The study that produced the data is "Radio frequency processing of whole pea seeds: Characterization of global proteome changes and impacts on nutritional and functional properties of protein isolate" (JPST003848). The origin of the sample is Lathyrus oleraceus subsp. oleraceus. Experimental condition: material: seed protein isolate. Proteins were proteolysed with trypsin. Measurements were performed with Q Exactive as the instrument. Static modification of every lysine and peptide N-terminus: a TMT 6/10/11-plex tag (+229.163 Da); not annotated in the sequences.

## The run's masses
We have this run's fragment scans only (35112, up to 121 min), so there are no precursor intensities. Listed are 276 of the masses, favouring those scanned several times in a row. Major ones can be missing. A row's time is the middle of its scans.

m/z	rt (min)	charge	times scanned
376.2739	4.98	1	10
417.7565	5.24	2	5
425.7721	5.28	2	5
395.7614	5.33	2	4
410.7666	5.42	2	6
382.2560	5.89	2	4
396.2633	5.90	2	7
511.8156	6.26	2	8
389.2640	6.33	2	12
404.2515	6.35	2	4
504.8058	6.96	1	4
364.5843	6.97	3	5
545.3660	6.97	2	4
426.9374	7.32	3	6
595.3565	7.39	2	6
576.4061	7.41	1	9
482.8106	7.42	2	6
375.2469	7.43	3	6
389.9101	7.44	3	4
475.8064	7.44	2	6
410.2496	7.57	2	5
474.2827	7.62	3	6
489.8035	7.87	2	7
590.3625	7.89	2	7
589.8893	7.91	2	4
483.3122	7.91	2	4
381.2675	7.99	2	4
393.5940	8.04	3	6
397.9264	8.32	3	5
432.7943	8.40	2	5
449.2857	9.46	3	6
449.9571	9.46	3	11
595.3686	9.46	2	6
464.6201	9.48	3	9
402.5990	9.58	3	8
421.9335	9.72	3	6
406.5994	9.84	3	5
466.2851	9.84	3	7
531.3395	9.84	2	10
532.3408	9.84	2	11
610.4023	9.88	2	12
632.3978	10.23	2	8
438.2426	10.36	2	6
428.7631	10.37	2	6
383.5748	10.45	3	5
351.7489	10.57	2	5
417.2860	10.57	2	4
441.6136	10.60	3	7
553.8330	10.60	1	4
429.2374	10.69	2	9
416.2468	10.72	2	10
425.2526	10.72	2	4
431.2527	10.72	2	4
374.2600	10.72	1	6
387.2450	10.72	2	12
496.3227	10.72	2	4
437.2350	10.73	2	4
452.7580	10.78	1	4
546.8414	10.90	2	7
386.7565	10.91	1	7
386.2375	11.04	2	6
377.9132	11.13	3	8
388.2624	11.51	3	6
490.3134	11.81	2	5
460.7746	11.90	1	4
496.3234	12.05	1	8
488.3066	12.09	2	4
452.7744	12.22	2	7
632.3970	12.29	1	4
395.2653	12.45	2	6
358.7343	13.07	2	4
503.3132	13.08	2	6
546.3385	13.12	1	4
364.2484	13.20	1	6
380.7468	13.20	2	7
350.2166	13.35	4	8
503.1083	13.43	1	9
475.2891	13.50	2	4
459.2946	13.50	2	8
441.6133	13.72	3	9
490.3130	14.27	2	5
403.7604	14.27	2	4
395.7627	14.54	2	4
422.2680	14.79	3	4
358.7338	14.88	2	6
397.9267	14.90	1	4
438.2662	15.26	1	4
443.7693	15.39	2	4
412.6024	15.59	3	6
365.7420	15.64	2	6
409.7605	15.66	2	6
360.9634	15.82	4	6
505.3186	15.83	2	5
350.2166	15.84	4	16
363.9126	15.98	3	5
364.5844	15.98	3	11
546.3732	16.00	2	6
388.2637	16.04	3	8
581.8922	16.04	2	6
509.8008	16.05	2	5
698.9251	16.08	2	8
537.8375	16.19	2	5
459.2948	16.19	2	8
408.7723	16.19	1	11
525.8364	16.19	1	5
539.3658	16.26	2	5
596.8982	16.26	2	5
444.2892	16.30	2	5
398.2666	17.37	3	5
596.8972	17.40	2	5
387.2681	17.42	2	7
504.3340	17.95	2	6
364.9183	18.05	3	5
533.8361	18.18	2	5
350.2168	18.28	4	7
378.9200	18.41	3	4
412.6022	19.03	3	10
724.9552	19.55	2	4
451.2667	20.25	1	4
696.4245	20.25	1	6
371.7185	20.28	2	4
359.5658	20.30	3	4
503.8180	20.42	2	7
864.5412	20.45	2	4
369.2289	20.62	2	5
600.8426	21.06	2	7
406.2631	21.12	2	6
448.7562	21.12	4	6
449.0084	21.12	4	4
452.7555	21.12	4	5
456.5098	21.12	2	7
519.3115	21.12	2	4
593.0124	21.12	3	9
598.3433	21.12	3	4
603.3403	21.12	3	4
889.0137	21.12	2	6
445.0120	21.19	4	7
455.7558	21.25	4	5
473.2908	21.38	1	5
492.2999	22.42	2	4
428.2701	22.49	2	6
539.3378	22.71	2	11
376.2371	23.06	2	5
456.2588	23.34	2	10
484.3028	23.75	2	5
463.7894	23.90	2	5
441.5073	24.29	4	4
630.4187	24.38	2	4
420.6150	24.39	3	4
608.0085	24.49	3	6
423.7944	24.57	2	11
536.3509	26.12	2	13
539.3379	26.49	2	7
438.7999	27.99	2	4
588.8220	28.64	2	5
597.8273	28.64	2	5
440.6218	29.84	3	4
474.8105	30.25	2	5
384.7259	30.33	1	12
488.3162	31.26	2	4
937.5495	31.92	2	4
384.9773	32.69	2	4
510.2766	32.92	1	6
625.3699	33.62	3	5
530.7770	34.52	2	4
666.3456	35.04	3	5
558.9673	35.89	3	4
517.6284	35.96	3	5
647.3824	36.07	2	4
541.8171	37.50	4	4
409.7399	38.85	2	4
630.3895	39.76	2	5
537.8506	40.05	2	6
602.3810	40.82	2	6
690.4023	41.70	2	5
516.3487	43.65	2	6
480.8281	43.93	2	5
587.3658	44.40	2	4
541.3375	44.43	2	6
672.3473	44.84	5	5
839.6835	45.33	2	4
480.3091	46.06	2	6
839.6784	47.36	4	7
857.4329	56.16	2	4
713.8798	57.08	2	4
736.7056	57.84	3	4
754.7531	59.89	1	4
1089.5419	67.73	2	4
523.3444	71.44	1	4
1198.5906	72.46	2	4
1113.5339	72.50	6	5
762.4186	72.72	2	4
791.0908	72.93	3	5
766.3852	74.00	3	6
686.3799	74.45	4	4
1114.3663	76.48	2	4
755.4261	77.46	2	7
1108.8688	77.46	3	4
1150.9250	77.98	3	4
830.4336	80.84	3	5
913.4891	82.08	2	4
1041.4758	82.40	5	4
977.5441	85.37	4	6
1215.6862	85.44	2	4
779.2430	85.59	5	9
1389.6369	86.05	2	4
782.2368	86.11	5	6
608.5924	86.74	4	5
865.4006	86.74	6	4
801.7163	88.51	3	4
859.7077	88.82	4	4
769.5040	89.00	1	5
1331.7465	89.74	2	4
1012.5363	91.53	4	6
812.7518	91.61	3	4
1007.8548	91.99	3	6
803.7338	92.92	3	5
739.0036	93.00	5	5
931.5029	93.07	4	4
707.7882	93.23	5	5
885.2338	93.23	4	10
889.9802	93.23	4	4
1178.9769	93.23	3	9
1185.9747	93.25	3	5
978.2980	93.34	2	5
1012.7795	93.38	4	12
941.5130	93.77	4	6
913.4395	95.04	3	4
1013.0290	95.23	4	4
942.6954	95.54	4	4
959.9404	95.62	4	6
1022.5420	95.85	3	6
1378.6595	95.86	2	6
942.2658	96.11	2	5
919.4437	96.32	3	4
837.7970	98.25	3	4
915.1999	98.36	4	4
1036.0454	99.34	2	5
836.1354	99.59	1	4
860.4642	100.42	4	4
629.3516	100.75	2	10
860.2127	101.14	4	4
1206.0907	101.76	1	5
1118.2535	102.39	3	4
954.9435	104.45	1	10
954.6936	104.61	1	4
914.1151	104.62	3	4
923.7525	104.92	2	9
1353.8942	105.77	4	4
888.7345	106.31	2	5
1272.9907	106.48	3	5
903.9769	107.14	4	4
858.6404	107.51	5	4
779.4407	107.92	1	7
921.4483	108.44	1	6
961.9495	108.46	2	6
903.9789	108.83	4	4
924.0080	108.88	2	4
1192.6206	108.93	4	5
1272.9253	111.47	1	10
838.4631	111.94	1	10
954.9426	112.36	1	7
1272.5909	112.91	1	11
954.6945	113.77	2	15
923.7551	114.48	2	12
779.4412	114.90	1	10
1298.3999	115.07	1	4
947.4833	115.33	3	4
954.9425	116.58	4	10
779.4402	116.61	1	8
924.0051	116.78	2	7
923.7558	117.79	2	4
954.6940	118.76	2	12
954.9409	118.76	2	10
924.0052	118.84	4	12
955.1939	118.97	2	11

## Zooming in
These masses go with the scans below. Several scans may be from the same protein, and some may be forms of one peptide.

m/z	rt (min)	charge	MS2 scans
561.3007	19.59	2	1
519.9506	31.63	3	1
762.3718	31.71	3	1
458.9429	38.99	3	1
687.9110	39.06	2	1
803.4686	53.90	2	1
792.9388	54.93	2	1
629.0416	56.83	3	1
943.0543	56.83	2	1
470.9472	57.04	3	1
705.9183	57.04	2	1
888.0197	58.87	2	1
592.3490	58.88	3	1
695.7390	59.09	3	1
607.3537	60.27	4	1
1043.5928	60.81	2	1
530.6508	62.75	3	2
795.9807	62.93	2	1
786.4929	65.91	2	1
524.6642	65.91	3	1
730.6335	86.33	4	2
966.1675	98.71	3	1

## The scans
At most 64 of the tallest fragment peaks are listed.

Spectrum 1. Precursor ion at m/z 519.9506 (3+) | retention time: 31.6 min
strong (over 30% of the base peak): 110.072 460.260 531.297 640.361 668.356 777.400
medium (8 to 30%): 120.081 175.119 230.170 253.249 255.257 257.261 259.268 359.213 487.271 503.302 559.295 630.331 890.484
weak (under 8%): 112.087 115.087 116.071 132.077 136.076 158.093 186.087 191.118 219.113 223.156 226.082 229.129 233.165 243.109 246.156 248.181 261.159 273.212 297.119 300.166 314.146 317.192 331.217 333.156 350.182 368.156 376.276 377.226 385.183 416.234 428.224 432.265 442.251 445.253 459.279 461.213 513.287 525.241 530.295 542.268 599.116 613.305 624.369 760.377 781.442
Annotated peaks: y1 (175.119), y2 (246.156), y3 (317.192), y4 (445.253), y5 (559.295), y6 (630.331), y7 (777.400), y8 (890.484), b1 (359.213), b2 (460.260), b3 (531.297), b4 (668.356), b5 (781.442), y1-NH3 (158.093), y2-NH3 (229.129), y3-NH3 (300.166), y4-NH3 (428.224), y5-NH3 (542.268), y6-NH3 (613.305), y7-NH3 (760.377), b2-H2O (442.251), b3-H2O (513.287), a1 (331.217), a2 (432.265), a3 (503.302), a4 (640.361), AN internal (186.087), FA-CO internal (191.118), FA internal (219.113), LF-CO internal (233.165), NQ internal (243.109), LF internal (261.159), ANQ internal (314.146), FAN internal (333.156), ANQA internal (385.183), FANQ internal (461.213), Imm-H (110.072), Imm-R-NH3 (112.087), Imm-F (120.081), tag ion (230.170)
Peptide matches:
1. ETAHLFANQAAR	near certain
Source protein: a variant or close relative of Short-chain alcohol dehydrogenase (KIW84_012208, A0A9D5BH61)

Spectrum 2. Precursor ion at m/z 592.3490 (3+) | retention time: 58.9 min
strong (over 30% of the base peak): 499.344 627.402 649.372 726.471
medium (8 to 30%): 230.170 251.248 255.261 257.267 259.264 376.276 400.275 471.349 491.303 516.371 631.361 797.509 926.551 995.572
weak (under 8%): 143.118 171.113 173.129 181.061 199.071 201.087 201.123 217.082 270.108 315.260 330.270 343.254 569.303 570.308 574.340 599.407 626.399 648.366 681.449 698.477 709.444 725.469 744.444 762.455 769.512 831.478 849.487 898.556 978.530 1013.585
Annotated peaks: y1 (376.276), y2 (491.303), y4 (649.372), y5 (762.455), y6 (849.487), y7 (978.530), b1 (343.254), b2 (400.275), b3 (499.344), b4 (627.402), b5 (726.471), b6 (797.509), b7 (926.551), b8 (1013.585), y3-H2O (574.340), y4-H2O (631.361), y5-H2O (744.444), y6-H2O (831.478), b5-NH3 (709.444), b8-H2O (995.572), a1 (315.260), a3 (471.349), a4 (599.407), a5 (698.477), a6 (769.512), a7 (898.556), VA-CO internal (143.118), VA internal (171.113), SI-CO internal (173.129), ES-H2O internal (199.071), AE internal (201.087), SI internal (201.123), ES internal (217.082), tag ion (230.170)
Peptide matches:
1. LGVQVAESIGTDK	near certain
Source protein: Short-chain alcohol dehydrogenase (KIW84_012208, A0A9D5BH61)

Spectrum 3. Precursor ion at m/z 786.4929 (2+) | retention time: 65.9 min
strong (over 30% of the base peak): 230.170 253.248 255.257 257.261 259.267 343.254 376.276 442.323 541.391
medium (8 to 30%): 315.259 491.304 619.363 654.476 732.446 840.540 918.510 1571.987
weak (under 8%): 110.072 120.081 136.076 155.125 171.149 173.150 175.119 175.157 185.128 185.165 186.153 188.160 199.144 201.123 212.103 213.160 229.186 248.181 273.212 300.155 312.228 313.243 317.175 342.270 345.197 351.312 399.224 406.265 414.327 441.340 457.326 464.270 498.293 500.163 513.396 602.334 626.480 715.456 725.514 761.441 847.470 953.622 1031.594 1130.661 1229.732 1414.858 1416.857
Annotated peaks: y1 (376.276), y2 (491.304), y3 (619.363), y4 (732.446), y5 (847.470), y6 (918.510), y7 (1031.594), y8 (1130.661), y9 (1229.732), b1 (343.254), b2 (442.323), b3 (541.391), b4 (654.476), b5 (725.514), b6 (840.540), b7 (953.622), y3-NH3 (602.334), a1 (315.259), a2 (414.327), a3 (513.396), a4 (626.480), prec (1571.987), VV-CO internal (171.149), IA internal (185.128), VI-CO internal (185.165), VV internal (199.144), VI internal (213.160), IAD internal (300.155), VVI internal (312.228), VIAD internal (399.224), tag ion (230.170)
Peptide matches:
1. IVVIADIQDK	near certain
Source protein: Short-chain alcohol dehydrogenase (KIW84_012208, A0A9D5BH61)

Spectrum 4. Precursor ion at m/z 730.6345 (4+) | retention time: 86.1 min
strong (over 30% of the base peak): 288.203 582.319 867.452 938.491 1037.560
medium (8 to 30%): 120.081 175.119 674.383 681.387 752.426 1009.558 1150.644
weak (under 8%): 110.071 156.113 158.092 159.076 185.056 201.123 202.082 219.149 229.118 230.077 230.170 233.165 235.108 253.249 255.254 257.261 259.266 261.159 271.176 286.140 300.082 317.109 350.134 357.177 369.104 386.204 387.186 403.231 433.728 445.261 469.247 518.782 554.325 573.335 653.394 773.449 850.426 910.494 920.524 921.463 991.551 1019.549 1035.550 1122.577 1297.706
Annotated peaks: y1 (175.119), y2 (288.203), y3 (403.231), y5 (573.335), y6 (674.383), y7 (773.449), y8 (920.524), y9 (1035.550), y10 (1122.577), b2 (445.261), b3 (582.319), b4 (681.387), b5 (752.426), b6 (867.452), b7 (938.491), b8 (1037.560), b9 (1150.644), b10 (1297.706), y1-NH3 (158.092), y2-NH3 (271.176), y3-NH3 (386.204), b6-NH3 (850.426), b7-NH3 (921.463), b8-H2O (1019.549), a3 (554.325), a4 (653.394), a7 (910.494), a8 (1009.558), AS internal (159.076), VT internal (201.123), SN internal (202.082), LD internal (229.118), ND internal (230.077), LF-CO internal (233.165), LF internal (261.159), VAD internal (286.140), SND internal (317.109), SDF internal (350.134), VADA internal (357.177), TGLD internal (387.186), Imm-H (110.071), Imm-F (120.081), tag ion (230.170)
Peptide matches:
1. TNHVADAVLFLASNDSDFVTGLDLR	near certain
Source protein: Short-chain alcohol dehydrogenase (KIW84_012208, A0A9D5BH61)

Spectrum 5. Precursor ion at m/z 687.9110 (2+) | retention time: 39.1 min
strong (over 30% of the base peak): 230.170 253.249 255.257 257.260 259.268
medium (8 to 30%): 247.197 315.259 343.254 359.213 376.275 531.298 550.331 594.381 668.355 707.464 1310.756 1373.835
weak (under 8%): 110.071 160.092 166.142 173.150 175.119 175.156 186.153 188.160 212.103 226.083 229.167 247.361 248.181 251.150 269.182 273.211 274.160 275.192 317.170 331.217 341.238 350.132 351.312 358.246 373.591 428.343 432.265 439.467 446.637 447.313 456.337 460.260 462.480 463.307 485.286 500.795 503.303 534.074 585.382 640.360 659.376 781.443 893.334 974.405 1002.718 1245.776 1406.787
Annotated peaks: y1 (376.275), y2 (447.313), y3 (594.381), y4 (707.464), b1 (359.213), b2 (460.260), b3 (531.298), b4 (668.355), b5 (781.443), a1 (331.217), a2 (432.265), a3 (503.303), a4 (640.360), Imm-H (110.071), tag ion (230.170)
Peptide matches:
1. ETAHLFAK	near certain
Source protein: Short-chain alcohol dehydrogenase (KIW84_012208, A0A9D5BH61)

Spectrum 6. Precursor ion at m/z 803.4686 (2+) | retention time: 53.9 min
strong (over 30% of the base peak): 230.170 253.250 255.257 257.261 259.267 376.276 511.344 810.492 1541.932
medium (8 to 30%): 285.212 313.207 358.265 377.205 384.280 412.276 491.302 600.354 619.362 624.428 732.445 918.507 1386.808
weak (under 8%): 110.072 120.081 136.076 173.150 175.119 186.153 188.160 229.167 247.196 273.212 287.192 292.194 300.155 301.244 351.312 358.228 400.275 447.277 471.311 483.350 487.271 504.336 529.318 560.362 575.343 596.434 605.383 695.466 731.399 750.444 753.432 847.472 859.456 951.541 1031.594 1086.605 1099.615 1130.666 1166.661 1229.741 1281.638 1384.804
Annotated peaks: y1 (376.276), y2 (491.302), y3 (619.362), y4 (732.445), y5 (847.472), y6 (918.507), y7 (1031.594), y8 (1130.666), y9 (1229.741), b1 (377.205), b3 (575.343), y1-H2O (358.265), b2-CH4SO (412.276), b3-CH4SO (511.344), b4-CH4SO (624.428), b5-CH4SO (695.466), b6-CH4SO (810.492), b9-CH4SO (1166.661), tag ion (230.170)
Peptide matches:
1. M(+15.99)VVIADIQDK	very likely
Source protein: a variant or close relative of Short-chain alcohol dehydrogenase (KIW84_012208, A0A9D5BH61)

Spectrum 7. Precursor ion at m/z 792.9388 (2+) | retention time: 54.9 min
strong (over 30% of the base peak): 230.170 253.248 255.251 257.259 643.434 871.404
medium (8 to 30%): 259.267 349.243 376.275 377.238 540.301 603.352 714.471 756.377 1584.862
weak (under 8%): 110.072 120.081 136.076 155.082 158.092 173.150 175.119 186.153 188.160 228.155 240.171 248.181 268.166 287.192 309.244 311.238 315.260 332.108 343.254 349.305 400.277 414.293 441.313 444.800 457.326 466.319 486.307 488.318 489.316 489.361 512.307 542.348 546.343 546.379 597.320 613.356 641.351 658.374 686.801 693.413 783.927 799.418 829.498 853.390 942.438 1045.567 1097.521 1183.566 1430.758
Annotated peaks: y1 (376.275), y2 (489.361), y3 (546.379), y4 (643.434), y5 (714.471), y6 (829.498), y8 (1045.567), b1 (377.238), b2 (540.301), b3 (641.351), b4 (756.377), b5 (871.404), b6 (942.438), b5-H2O (853.390), a1 (349.243), a2 (512.307), a3 (613.356), prec-H2O 2+ (783.927), prec (1584.862), PGL internal (268.166), TDD internal (332.108), Imm-F (120.081), Imm-Y (136.076), tag ion (230.170)
Peptide matches:
1. FYTDDAPGLK	near certain
Source protein: Protein transport protein Sec61 subunit beta (KIW84_057675, A0A9D4X6K0)

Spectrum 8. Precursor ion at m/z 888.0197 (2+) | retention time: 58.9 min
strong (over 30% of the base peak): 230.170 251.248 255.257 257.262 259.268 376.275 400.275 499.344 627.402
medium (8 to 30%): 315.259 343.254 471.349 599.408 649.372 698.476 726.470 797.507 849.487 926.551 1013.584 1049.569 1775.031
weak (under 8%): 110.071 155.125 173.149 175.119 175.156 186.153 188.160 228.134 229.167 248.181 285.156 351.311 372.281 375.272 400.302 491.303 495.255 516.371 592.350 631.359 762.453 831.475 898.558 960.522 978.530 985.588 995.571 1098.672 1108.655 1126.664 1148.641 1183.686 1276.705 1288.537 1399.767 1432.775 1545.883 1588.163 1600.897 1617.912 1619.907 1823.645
The same neutral mass as scan 2, at another charge and at about the same time. Shared peaks include scan 2's b7, b8, y1, y2, y4, y5, y6 and y7.
Annotated peaks: y1 (376.275), y2 (491.303), y3 (592.350), y4 (649.372), y5 (762.453), y6 (849.487), y7 (978.530), y8 (1049.569), y9 (1148.641), y10 (1276.705), y12 (1432.775), b1 (343.254), b2 (400.275), b3 (499.344), b4 (627.402), b5 (726.470), b6 (797.507), b7 (926.551), b8 (1013.584), b9 (1126.664), b10 (1183.686), b12 (1399.767), y4-H2O (631.359), y6-H2O (831.475), y7-H2O (960.522), b8-H2O (995.571), b9-H2O (1108.655), a1 (315.259), a2 (372.281), a3 (471.349), a4 (599.408), a5 (698.476), a7 (898.558), a8 (985.588), a9 (1098.672), prec (1775.031), VQ internal (228.134), GVQ internal (285.156), tag ion (230.170)
Peptide matches:
1. LGVQVAESIGTDK	near certain
Source protein: Short-chain alcohol dehydrogenase (KIW84_012208, A0A9D5BH61)

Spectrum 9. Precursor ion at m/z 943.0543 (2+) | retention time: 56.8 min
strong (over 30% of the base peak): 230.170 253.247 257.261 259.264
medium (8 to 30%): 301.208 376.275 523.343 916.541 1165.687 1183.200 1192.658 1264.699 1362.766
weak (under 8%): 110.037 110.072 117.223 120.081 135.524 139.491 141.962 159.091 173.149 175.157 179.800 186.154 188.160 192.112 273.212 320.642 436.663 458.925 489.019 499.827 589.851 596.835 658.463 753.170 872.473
Annotated peaks: y1 (376.275), y2 (523.343), b1 (301.208), b2 (658.463), b4 (916.541), b6 (1192.658), b6 2+ (596.835), b8 (1362.766), a1 (273.212), Imm-F (120.081), tag ion (230.170)
Peptide matches:
1. AKEEFEAVFK	near certain
Source protein: Uncharacterized protein (KIW84_045845, A0A9D4XJL4)

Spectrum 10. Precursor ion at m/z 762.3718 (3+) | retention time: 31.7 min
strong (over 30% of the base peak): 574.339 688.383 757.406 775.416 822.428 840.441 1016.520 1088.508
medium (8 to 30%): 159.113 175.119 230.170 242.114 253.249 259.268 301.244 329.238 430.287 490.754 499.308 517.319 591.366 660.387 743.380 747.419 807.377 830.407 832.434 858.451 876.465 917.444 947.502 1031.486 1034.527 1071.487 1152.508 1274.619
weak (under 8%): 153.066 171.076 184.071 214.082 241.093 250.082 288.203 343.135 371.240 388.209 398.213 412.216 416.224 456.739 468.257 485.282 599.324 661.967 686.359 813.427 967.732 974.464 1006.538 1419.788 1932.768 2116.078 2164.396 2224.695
Annotated peaks: y1 (175.119), y2 (288.203), y7 (807.377), y12 (1152.508), b1 (329.238), b2 (430.287), b3 (517.319), b4 (574.339), b5 (688.383), b6 (775.416), b7 (876.465), b8 (947.502), b9 (1034.527), y3-CH4SO (371.240), y4-CH4SO (485.282), y5-CH4SO (599.324), y6-CH4SO (686.359), y7-CH4SO (743.380), y8-CH4SO (830.407), y9-CH4SO (917.444), y10-CH4SO (974.464), y11-CH4SO (1031.486), y12-CH4SO (1088.508), b3-H2O (499.308), b6-H2O (757.406), b7-H2O (858.451), b9-H2O (1016.520), a1 (301.244), a5 (660.387), a6 (747.419), a9 (1006.538), tag ion (230.170)
Peptide matches:
1. VTSGNSTASVGGGSSGSNNM(+15.99)LR	near certain
Source protein: Protein transport protein Sec61 subunit beta (KIW84_057675, A0A9D4X6K0)

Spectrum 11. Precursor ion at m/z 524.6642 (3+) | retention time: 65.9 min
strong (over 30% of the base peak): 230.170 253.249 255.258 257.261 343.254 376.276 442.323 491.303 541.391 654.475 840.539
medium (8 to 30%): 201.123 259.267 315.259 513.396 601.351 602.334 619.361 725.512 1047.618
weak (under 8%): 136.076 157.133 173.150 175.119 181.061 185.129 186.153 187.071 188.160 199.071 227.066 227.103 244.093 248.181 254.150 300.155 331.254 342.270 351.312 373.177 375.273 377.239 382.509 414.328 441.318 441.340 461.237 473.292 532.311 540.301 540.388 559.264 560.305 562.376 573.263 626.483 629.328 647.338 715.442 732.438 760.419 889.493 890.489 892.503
Same neutral mass as scan 3, at another charge and at about the same time. Recurring here: that scan's b3, b4, b5, b6, y1, y2, y3 and y4.
Annotated peaks: y1 (376.276), y2 (491.303), y3 (619.361), y4 (732.438), b1 (343.254), b2 (442.323), b3 (541.391), b4 (654.475), b5 (725.512), b6 (840.539), y2-H2O (473.292), y3-H2O (601.351), y3-NH3 (602.334), a1 (315.259), a2 (414.328), a3 (513.396), a4 (626.483), IA-CO internal (157.133), IA internal (185.129), AD internal (187.071), QD internal (244.093), IAD internal (300.155), tag ion (230.170)
Peptide matches:
1. IVVIADIQDK	near certain
Source protein: Short-chain alcohol dehydrogenase (KIW84_012208, A0A9D5BH61)

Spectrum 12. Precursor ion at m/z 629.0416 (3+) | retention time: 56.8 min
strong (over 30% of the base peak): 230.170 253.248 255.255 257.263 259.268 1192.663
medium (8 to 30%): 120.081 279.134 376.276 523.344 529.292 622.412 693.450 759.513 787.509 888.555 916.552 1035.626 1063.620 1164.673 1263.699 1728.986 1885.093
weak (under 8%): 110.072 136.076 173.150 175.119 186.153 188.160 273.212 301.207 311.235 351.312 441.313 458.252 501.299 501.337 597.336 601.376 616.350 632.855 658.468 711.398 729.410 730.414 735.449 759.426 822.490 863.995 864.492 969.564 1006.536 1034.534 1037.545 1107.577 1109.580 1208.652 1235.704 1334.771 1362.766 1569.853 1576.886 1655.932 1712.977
Same neutral mass as scan 9, in a different charge state and at about the same time. The peaks in common include that scan's b1, b2, b4, b6, b8, y1 and y2.
Annotated peaks: y1 (376.276), y2 (523.344), y3 (622.412), y4 (693.450), y5 (822.490), y6 (969.564), b1 (301.207), b2 (658.468), b3 (787.509), b4 (916.552), b5 (1063.620), b6 (1192.663), b7 (1263.699), b8 (1362.766), a1 (273.212), a3 (759.513), a4 (888.555), a5 (1035.626), a6 (1164.673), a7 (1235.704), a8 (1334.771), prec (1885.093), KEE internal (616.350), Imm-F (120.081), tag ion (230.170)
Peptide matches:
1. AKEEFEAVFK	near certain
Source protein: Uncharacterized protein (KIW84_045845, A0A9D4XJL4)

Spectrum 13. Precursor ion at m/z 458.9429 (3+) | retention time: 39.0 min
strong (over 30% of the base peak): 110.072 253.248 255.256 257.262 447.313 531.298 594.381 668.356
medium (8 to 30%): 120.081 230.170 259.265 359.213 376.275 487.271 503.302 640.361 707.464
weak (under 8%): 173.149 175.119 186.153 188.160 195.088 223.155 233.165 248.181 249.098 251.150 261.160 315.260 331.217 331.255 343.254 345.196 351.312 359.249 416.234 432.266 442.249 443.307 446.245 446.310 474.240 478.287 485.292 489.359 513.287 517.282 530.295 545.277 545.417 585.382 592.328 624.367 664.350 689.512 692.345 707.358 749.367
The same neutral mass as scan 5, in a different charge state and at about the same time. Recurring here: that scan's b1, b3, b4, y1, y2, y3 and y4.
Annotated peaks: y1 (376.275), y2 (447.313), y3 (594.381), y4 (707.464), b1 (359.213), b3 (531.298), b4 (668.356), y1-NH3 (359.249), b2-H2O (442.249), b3-H2O (513.287), a1 (331.217), a2 (432.266), a3 (503.302), a4 (640.361), HL-CO internal (223.155), LF-CO internal (233.165), HL internal (251.150), LF internal (261.160), Imm-H (110.072), Imm-F (120.081), tag ion (230.170)
Peptide matches:
1. ETAHLFAK	near certain
Source protein: Short-chain alcohol dehydrogenase (KIW84_012208, A0A9D5BH61)

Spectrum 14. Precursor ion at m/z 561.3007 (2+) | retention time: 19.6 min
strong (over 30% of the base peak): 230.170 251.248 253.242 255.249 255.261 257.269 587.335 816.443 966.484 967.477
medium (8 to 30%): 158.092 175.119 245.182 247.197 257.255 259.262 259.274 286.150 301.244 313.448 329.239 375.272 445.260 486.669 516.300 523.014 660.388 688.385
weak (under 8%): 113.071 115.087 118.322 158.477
Annotated peaks: y1 (175.119), b3 (445.260), b4 (516.300), b5 (587.335), b6 (688.385), b8 (816.443), y1-NH3 (158.092), a6 (660.388), tag ion (230.170)
Peptide matches:
1. GSAAATAGMR	near certain
Source protein: Protein transport protein Sec61 subunit beta (KIW84_057675, A0A9D4X6K0)

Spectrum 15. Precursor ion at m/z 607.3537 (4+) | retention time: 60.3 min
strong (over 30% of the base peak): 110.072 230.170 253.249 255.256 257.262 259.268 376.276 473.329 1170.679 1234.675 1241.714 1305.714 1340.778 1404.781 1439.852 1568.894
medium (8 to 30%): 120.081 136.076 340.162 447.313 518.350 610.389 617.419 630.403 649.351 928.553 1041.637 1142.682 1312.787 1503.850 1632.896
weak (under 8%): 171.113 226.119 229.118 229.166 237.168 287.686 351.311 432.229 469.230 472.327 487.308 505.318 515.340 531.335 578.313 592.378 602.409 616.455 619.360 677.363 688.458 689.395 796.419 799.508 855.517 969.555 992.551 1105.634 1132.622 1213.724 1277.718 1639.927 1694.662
Annotated peaks: y1 (376.276), y2 (473.329), y2 2+ (237.168), y3 (610.389), b4 (992.551), b5 (1105.634), b6 (1234.675), b7 (1305.714), b8 (1404.781), b9 (1503.850), b10 (1632.896), y3-H2O (592.378), b3-CH4SO (799.508), b4-CH4SO (928.553), b5-CH4SO (1041.637), b6-CH4SO (1170.679), b7-CH4SO (1241.714), b8-CH4SO (1340.778), b9-CH4SO (1439.852), b10-CH4SO (1568.894), b11-CH4SO (1639.927), a7 (1277.718), Imm-H (110.072), tag ion (230.170)
Peptide matches:
1. M(+15.99)KEEIEAVVEAIHPK	near certain
Source protein: Uncharacterized protein (KIW84_045845, A0A9D4XJL4)

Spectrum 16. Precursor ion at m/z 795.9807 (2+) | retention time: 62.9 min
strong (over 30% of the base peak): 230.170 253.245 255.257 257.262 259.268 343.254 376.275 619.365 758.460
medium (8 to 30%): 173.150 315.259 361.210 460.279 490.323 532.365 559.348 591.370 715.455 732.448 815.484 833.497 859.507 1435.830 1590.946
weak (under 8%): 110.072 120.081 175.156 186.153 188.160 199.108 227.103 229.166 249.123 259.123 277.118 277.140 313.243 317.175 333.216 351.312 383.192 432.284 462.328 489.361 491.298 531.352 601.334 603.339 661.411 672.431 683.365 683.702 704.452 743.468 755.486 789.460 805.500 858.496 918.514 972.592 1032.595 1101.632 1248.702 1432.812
Annotated peaks: y1 (376.275), y2 (491.298), y3 (619.365), y4 (732.448), y6 (918.514), b1 (361.210), b2 (460.279), b3 (559.348), b4 (672.431), b5 (743.468), b6 (858.496), a1 (333.216), a2 (432.284), a3 (531.352), tag ion (230.170), b6 isotope (859.507)
Peptide matches:
1. MVVIADIQDK picked at isotope +1	very likely
Source protein: a variant or close relative of Short-chain alcohol dehydrogenase (KIW84_012208, A0A9D5BH61)

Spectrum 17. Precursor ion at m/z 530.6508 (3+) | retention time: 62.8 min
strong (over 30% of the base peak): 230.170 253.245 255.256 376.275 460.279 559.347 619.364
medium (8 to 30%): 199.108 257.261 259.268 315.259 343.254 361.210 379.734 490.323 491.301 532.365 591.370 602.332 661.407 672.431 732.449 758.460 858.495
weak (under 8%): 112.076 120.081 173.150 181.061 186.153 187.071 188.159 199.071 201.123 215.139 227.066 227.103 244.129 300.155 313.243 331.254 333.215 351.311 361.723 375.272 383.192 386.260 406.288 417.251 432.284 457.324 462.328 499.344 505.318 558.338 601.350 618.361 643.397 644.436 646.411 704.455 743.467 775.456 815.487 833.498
Compared with scan 6, this peptide measures about 15.99 Da lighter. Recurring here: scan 6's y1, y2, y3 and y4. Moved by the same mass: that scan's b1 to 361.210, b3 to 559.347.
Annotated peaks: y1 (376.275), y2 (491.301), y3 (619.364), y4 (732.449), b1 (361.210), b2 (460.279), b3 (559.347), b4 (672.431), b5 (743.467), b6 (858.495), y3-H2O (601.350), y3-NH3 (602.332), a1 (333.215), a2 (432.284), a4 (644.436), AD internal (187.071), IAD internal (300.155), tag ion (230.170)
Peptide matches:
1. MVVIADIQDK	near certain
Source protein: a variant or close relative of Short-chain alcohol dehydrogenase (KIW84_012208, A0A9D5BH61)

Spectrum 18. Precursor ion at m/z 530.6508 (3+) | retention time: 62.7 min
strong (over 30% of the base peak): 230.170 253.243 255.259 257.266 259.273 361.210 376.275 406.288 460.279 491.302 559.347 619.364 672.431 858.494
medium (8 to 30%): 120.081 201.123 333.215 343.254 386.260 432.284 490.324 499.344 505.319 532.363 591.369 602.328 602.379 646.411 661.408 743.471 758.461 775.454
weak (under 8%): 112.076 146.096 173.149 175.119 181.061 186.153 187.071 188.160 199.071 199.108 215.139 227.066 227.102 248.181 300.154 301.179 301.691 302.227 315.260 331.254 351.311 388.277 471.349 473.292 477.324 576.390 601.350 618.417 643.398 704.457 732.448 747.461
Same precursor as scan 17 and at about the same time. Shared peaks include that scan's b3, b4, b5, b6, y1, y2, y3 and y4.
Annotated peaks: y1 (376.275), y2 (491.302), y3 (619.364), y4 (732.448), b1 (361.210), b2 (460.279), b3 (559.347), b4 (672.431), b5 (743.471), b6 (858.494), y2-H2O (473.292), y3-H2O (601.350), y3-NH3 (602.328), y3-H2O 2+ (301.179), a1 (333.215), a2 (432.284), AD internal (187.071), IAD internal (300.154), tag ion (230.170)
Peptide matches:
1. MVVIADIQDK	near certain
Source protein: a variant or close relative of Short-chain alcohol dehydrogenase (KIW84_012208, A0A9D5BH61)

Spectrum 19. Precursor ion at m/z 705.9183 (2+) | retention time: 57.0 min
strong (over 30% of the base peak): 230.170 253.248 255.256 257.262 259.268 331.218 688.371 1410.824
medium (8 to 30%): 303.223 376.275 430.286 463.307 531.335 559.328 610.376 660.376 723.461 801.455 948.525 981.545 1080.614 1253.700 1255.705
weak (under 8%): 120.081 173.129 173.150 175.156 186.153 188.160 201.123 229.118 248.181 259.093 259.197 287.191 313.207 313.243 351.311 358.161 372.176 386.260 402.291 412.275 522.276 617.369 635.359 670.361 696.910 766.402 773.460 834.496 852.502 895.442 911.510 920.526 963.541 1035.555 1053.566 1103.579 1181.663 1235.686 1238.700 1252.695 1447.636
Annotated peaks: y1 (376.275), y2 (463.307), y3 (610.376), y4 (723.461), y5 (852.502), y6 (981.545), y7 (1080.614), b1 (331.218), b2 (430.286), b3 (559.328), b4 (688.371), b5 (801.455), b6 (948.525), b7 (1035.555), y5-H2O (834.496), y6-H2O (963.541), b2-H2O (412.275), b4-H2O (670.361), a1 (303.223), a2 (402.291), a3 (531.335), a4 (660.376), a5 (773.460), a6 (920.526), prec-H2O 2+ (696.910), prec (1410.824), VEE internal (358.161), EEI internal (372.176), Imm-F (120.081), tag ion (230.170)
Peptide matches:
1. TVEEIFSK	near certain
Source protein: Short-chain alcohol dehydrogenase (KIW84_012208, A0A9D5BH61)

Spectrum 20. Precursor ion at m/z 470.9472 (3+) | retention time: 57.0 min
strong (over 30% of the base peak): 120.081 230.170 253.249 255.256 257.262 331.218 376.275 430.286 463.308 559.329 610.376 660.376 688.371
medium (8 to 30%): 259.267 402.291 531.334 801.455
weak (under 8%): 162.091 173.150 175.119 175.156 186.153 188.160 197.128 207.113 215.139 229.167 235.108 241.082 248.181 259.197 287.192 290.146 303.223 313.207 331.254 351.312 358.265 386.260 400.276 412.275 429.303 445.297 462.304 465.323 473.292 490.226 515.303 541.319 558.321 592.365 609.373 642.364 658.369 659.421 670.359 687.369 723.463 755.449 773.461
The same neutral mass as scan 19, at another charge and at about the same time. Recurring here: scan 19's b2, b3, b4, b5, y1, y2, y3 and y4.
Annotated peaks: y1 (376.275), y2 (463.308), y3 (610.376), y4 (723.463), b1 (331.218), b2 (430.286), b3 (559.329), b4 (688.371), b5 (801.455), y1-H2O (358.265), y2-H2O (445.297), y3-H2O (592.365), b2-H2O (412.275), b3-H2O (541.319), b4-H2O (670.359), a1 (303.223), a2 (402.291), a3 (531.334), a4 (660.376), a5 (773.461), FS-CO internal (207.113), FS internal (235.108), Imm-F (120.081), tag ion (230.170)
Peptide matches:
1. TVEEIFSK	near certain
Source protein: Short-chain alcohol dehydrogenase (KIW84_012208, A0A9D5BH61)

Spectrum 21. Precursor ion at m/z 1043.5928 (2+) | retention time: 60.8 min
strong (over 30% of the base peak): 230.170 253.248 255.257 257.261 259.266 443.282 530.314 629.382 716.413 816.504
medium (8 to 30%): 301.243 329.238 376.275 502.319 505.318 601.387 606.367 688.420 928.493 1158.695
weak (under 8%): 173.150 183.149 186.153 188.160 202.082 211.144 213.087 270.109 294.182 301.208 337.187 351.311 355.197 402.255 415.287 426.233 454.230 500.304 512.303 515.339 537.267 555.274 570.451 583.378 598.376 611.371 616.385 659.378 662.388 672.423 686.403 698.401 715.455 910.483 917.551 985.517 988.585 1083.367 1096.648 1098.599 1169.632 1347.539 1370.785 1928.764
Annotated peaks: y1 (376.275), y2 (505.318), y3 (606.367), y5 (816.504), y6 (917.551), y7 (988.585), y9 (1158.695), y11 (1370.785), b1 (329.238), b2 (443.282), b3 (530.314), b4 (629.382), b5 (716.413), b7 (928.493), b8 (985.517), b9 (1098.599), b10 (1169.632), b3-H2O (512.303), b4-H2O (611.371), b5-H2O (698.401), b7-H2O (910.483), a1 (301.243), a2 (415.287), a3 (502.319), a4 (601.387), a5 (688.420), PL-CO internal (183.149), NS internal (202.082), PL internal (211.144), PN(+0.98) internal (213.087), PN(+0.98)G internal (270.109), PN(+0.98)GLA internal (454.230), PN(+0.98)GLAT internal (555.274), tag ion (230.170)
Peptide matches:
1. VNSVSPN(+0.98)GLATPLTEK	near certain
Source protein: Short-chain alcohol dehydrogenase (KIW84_012208, A0A9D5BH61)

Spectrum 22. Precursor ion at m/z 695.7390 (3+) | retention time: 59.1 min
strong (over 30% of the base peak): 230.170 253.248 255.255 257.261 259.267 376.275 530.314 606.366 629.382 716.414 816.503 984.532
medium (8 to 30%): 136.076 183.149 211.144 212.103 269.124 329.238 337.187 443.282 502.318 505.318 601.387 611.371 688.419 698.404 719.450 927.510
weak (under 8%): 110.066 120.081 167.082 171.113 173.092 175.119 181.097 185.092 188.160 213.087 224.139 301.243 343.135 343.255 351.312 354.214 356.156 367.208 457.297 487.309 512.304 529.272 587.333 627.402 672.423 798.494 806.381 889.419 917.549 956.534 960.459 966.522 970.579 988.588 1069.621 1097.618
Compared with scan 21, this peptide measures about 0.98 Da lighter. The peaks in common include scan 21's b4, b5, y1, y2, y3, y5, y6 and y7. Shifted by that mass: that scan's b7 to 927.510, b8 to 984.532, b9 to 1097.618.
Annotated peaks: y1 (376.275), y2 (505.318), y3 (606.366), y4 (719.450), y5 (816.503), y6 (917.549), y7 (988.588), b1 (329.238), b2 (443.282), b3 (530.314), b4 (629.382), b5 (716.414), b7 (927.510), b8 (984.532), b9 (1097.618), y2-H2O (487.309), y5-H2O (798.494), y7-H2O (970.579), b3-H2O (512.304), b4-H2O (611.371), b5-H2O (698.404), b8-H2O (966.522), a1 (301.243), a3 (502.318), a4 (601.387), a5 (688.419), a8 (956.534), a9 (1069.621), SP-H2O internal (167.082), GL internal (171.113), AT internal (173.092), PL-CO internal (183.149), SP internal (185.092), PL internal (211.144), PN internal (212.103), PNG internal (269.124), SPNG internal (356.156), tag ion (230.170)
Peptide matches:
1. VNSVSPNGLATPLTEK	near certain
Source protein: Short-chain alcohol dehydrogenase (KIW84_012208, A0A9D5BH61)

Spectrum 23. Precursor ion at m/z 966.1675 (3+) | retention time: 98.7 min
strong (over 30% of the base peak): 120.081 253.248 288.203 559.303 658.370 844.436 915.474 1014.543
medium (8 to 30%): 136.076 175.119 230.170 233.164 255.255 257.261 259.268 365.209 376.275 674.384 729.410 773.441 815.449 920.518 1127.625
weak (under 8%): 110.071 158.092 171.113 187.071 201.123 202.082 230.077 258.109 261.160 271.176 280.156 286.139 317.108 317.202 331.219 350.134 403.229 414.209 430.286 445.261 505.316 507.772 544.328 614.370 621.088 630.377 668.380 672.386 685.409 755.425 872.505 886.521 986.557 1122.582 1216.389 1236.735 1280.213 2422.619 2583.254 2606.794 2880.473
Annotated peaks: y1 (175.119), y2 (288.203), y3 (403.229), y6 (674.384), y8 (920.518), y10 (1122.582), b1 (331.219), b2 (445.261), b3 (559.303), b4 (658.370), b5 (729.410), b6 (844.436), b7 (915.474), b8 (1014.543), b9 (1127.625), y1-NH3 (158.092), y2-NH3 (271.176), a4 (630.377), VA internal (171.113), AD internal (187.071), VT internal (201.123), SN internal (202.082), ND internal (230.077), LF-CO internal (233.164), ADA internal (258.109), LF internal (261.160), VAD internal (286.139), SND internal (317.108), SDF internal (350.134), Imm-F (120.081), tag ion (230.170)
Peptide matches:
1. TNNVADAVLFLASNDSDFVTGLDLR	near certain
Source protein: a variant or close relative of Short-chain alcohol dehydrogenase (KIW84_012208, A0A9D5BH61)

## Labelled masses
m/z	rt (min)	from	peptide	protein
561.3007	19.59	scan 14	GSAAATAGMR	Protein transport protein Sec61 subunit beta (A0A9D4X6K0)
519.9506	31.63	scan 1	ETAHLFANQAAR	a variant or close relative of Short-chain alcohol dehydrogenase (A0A9D5BH61)
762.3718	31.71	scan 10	VTSGNSTASVGGGSSGSNNM(+15.99)LR	Protein transport protein Sec61 subunit beta (A0A9D4X6K0)
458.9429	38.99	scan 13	ETAHLFAK	Short-chain alcohol dehydrogenase (A0A9D5BH61)
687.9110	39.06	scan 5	ETAHLFAK	Short-chain alcohol dehydrogenase (A0A9D5BH61)
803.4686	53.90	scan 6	M(+15.99)VVIADIQDK	a variant or close relative of Short-chain alcohol dehydrogenase (A0A9D5BH61)
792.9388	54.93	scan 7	FYTDDAPGLK	Protein transport protein Sec61 subunit beta (A0A9D4X6K0)
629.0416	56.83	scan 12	AKEEFEAVFK	Uncharacterized protein (A0A9D4XJL4)
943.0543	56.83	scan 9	AKEEFEAVFK	Uncharacterized protein (A0A9D4XJL4)
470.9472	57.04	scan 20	TVEEIFSK	Short-chain alcohol dehydrogenase (A0A9D5BH61)
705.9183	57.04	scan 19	TVEEIFSK	Short-chain alcohol dehydrogenase (A0A9D5BH61)
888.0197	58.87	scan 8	LGVQVAESIGTDK	Short-chain alcohol dehydrogenase (A0A9D5BH61)
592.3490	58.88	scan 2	LGVQVAESIGTDK	Short-chain alcohol dehydrogenase (A0A9D5BH61)
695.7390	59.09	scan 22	VNSVSPNGLATPLTEK	Short-chain alcohol dehydrogenase (A0A9D5BH61)
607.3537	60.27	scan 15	M(+15.99)KEEIEAVVEAIHPK	Uncharacterized protein (A0A9D4XJL4)
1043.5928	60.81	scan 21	VNSVSPN(+0.98)GLATPLTEK	Short-chain alcohol dehydrogenase (A0A9D5BH61)
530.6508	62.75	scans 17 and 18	MVVIADIQDK	a variant or close relative of Short-chain alcohol dehydrogenase (A0A9D5BH61)
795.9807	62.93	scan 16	MVVIADIQDK picked at isotope +1	a variant or close relative of Short-chain alcohol dehydrogenase (A0A9D5BH61)
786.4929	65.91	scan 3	IVVIADIQDK	Short-chain alcohol dehydrogenase (A0A9D5BH61)
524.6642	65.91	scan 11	IVVIADIQDK	Short-chain alcohol dehydrogenase (A0A9D5BH61)
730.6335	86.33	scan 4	TNHVADAVLFLASNDSDFVTGLDLR	Short-chain alcohol dehydrogenase (A0A9D5BH61)
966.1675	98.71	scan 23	TNNVADAVLFLASNDSDFVTGLDLR	a variant or close relative of Short-chain alcohol dehydrogenase (A0A9D5BH61)

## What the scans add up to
- Scans 1, 2, 3, 4, 5, 6, 8, 11, 13, 16, 17, 18, 19, 20, 21, 22 and 23: 9 peptides of Short-chain alcohol dehydrogenase (KIW84_012208, A0A9D5BH61) or of its close relatives.
- Scans 7, 10 and 14: 3 peptides of Protein transport protein Sec61 subunit beta (KIW84_057675, A0A9D4X6K0). These scans cover residues 64-73 and 77-108 of its 143 residues.
- Scans 9, 12 and 15: 2 peptides of Uncharacterized protein (KIW84_045845, A0A9D4XJL4). These scans cover residues 26-35 and 71-85 of its 96 residues.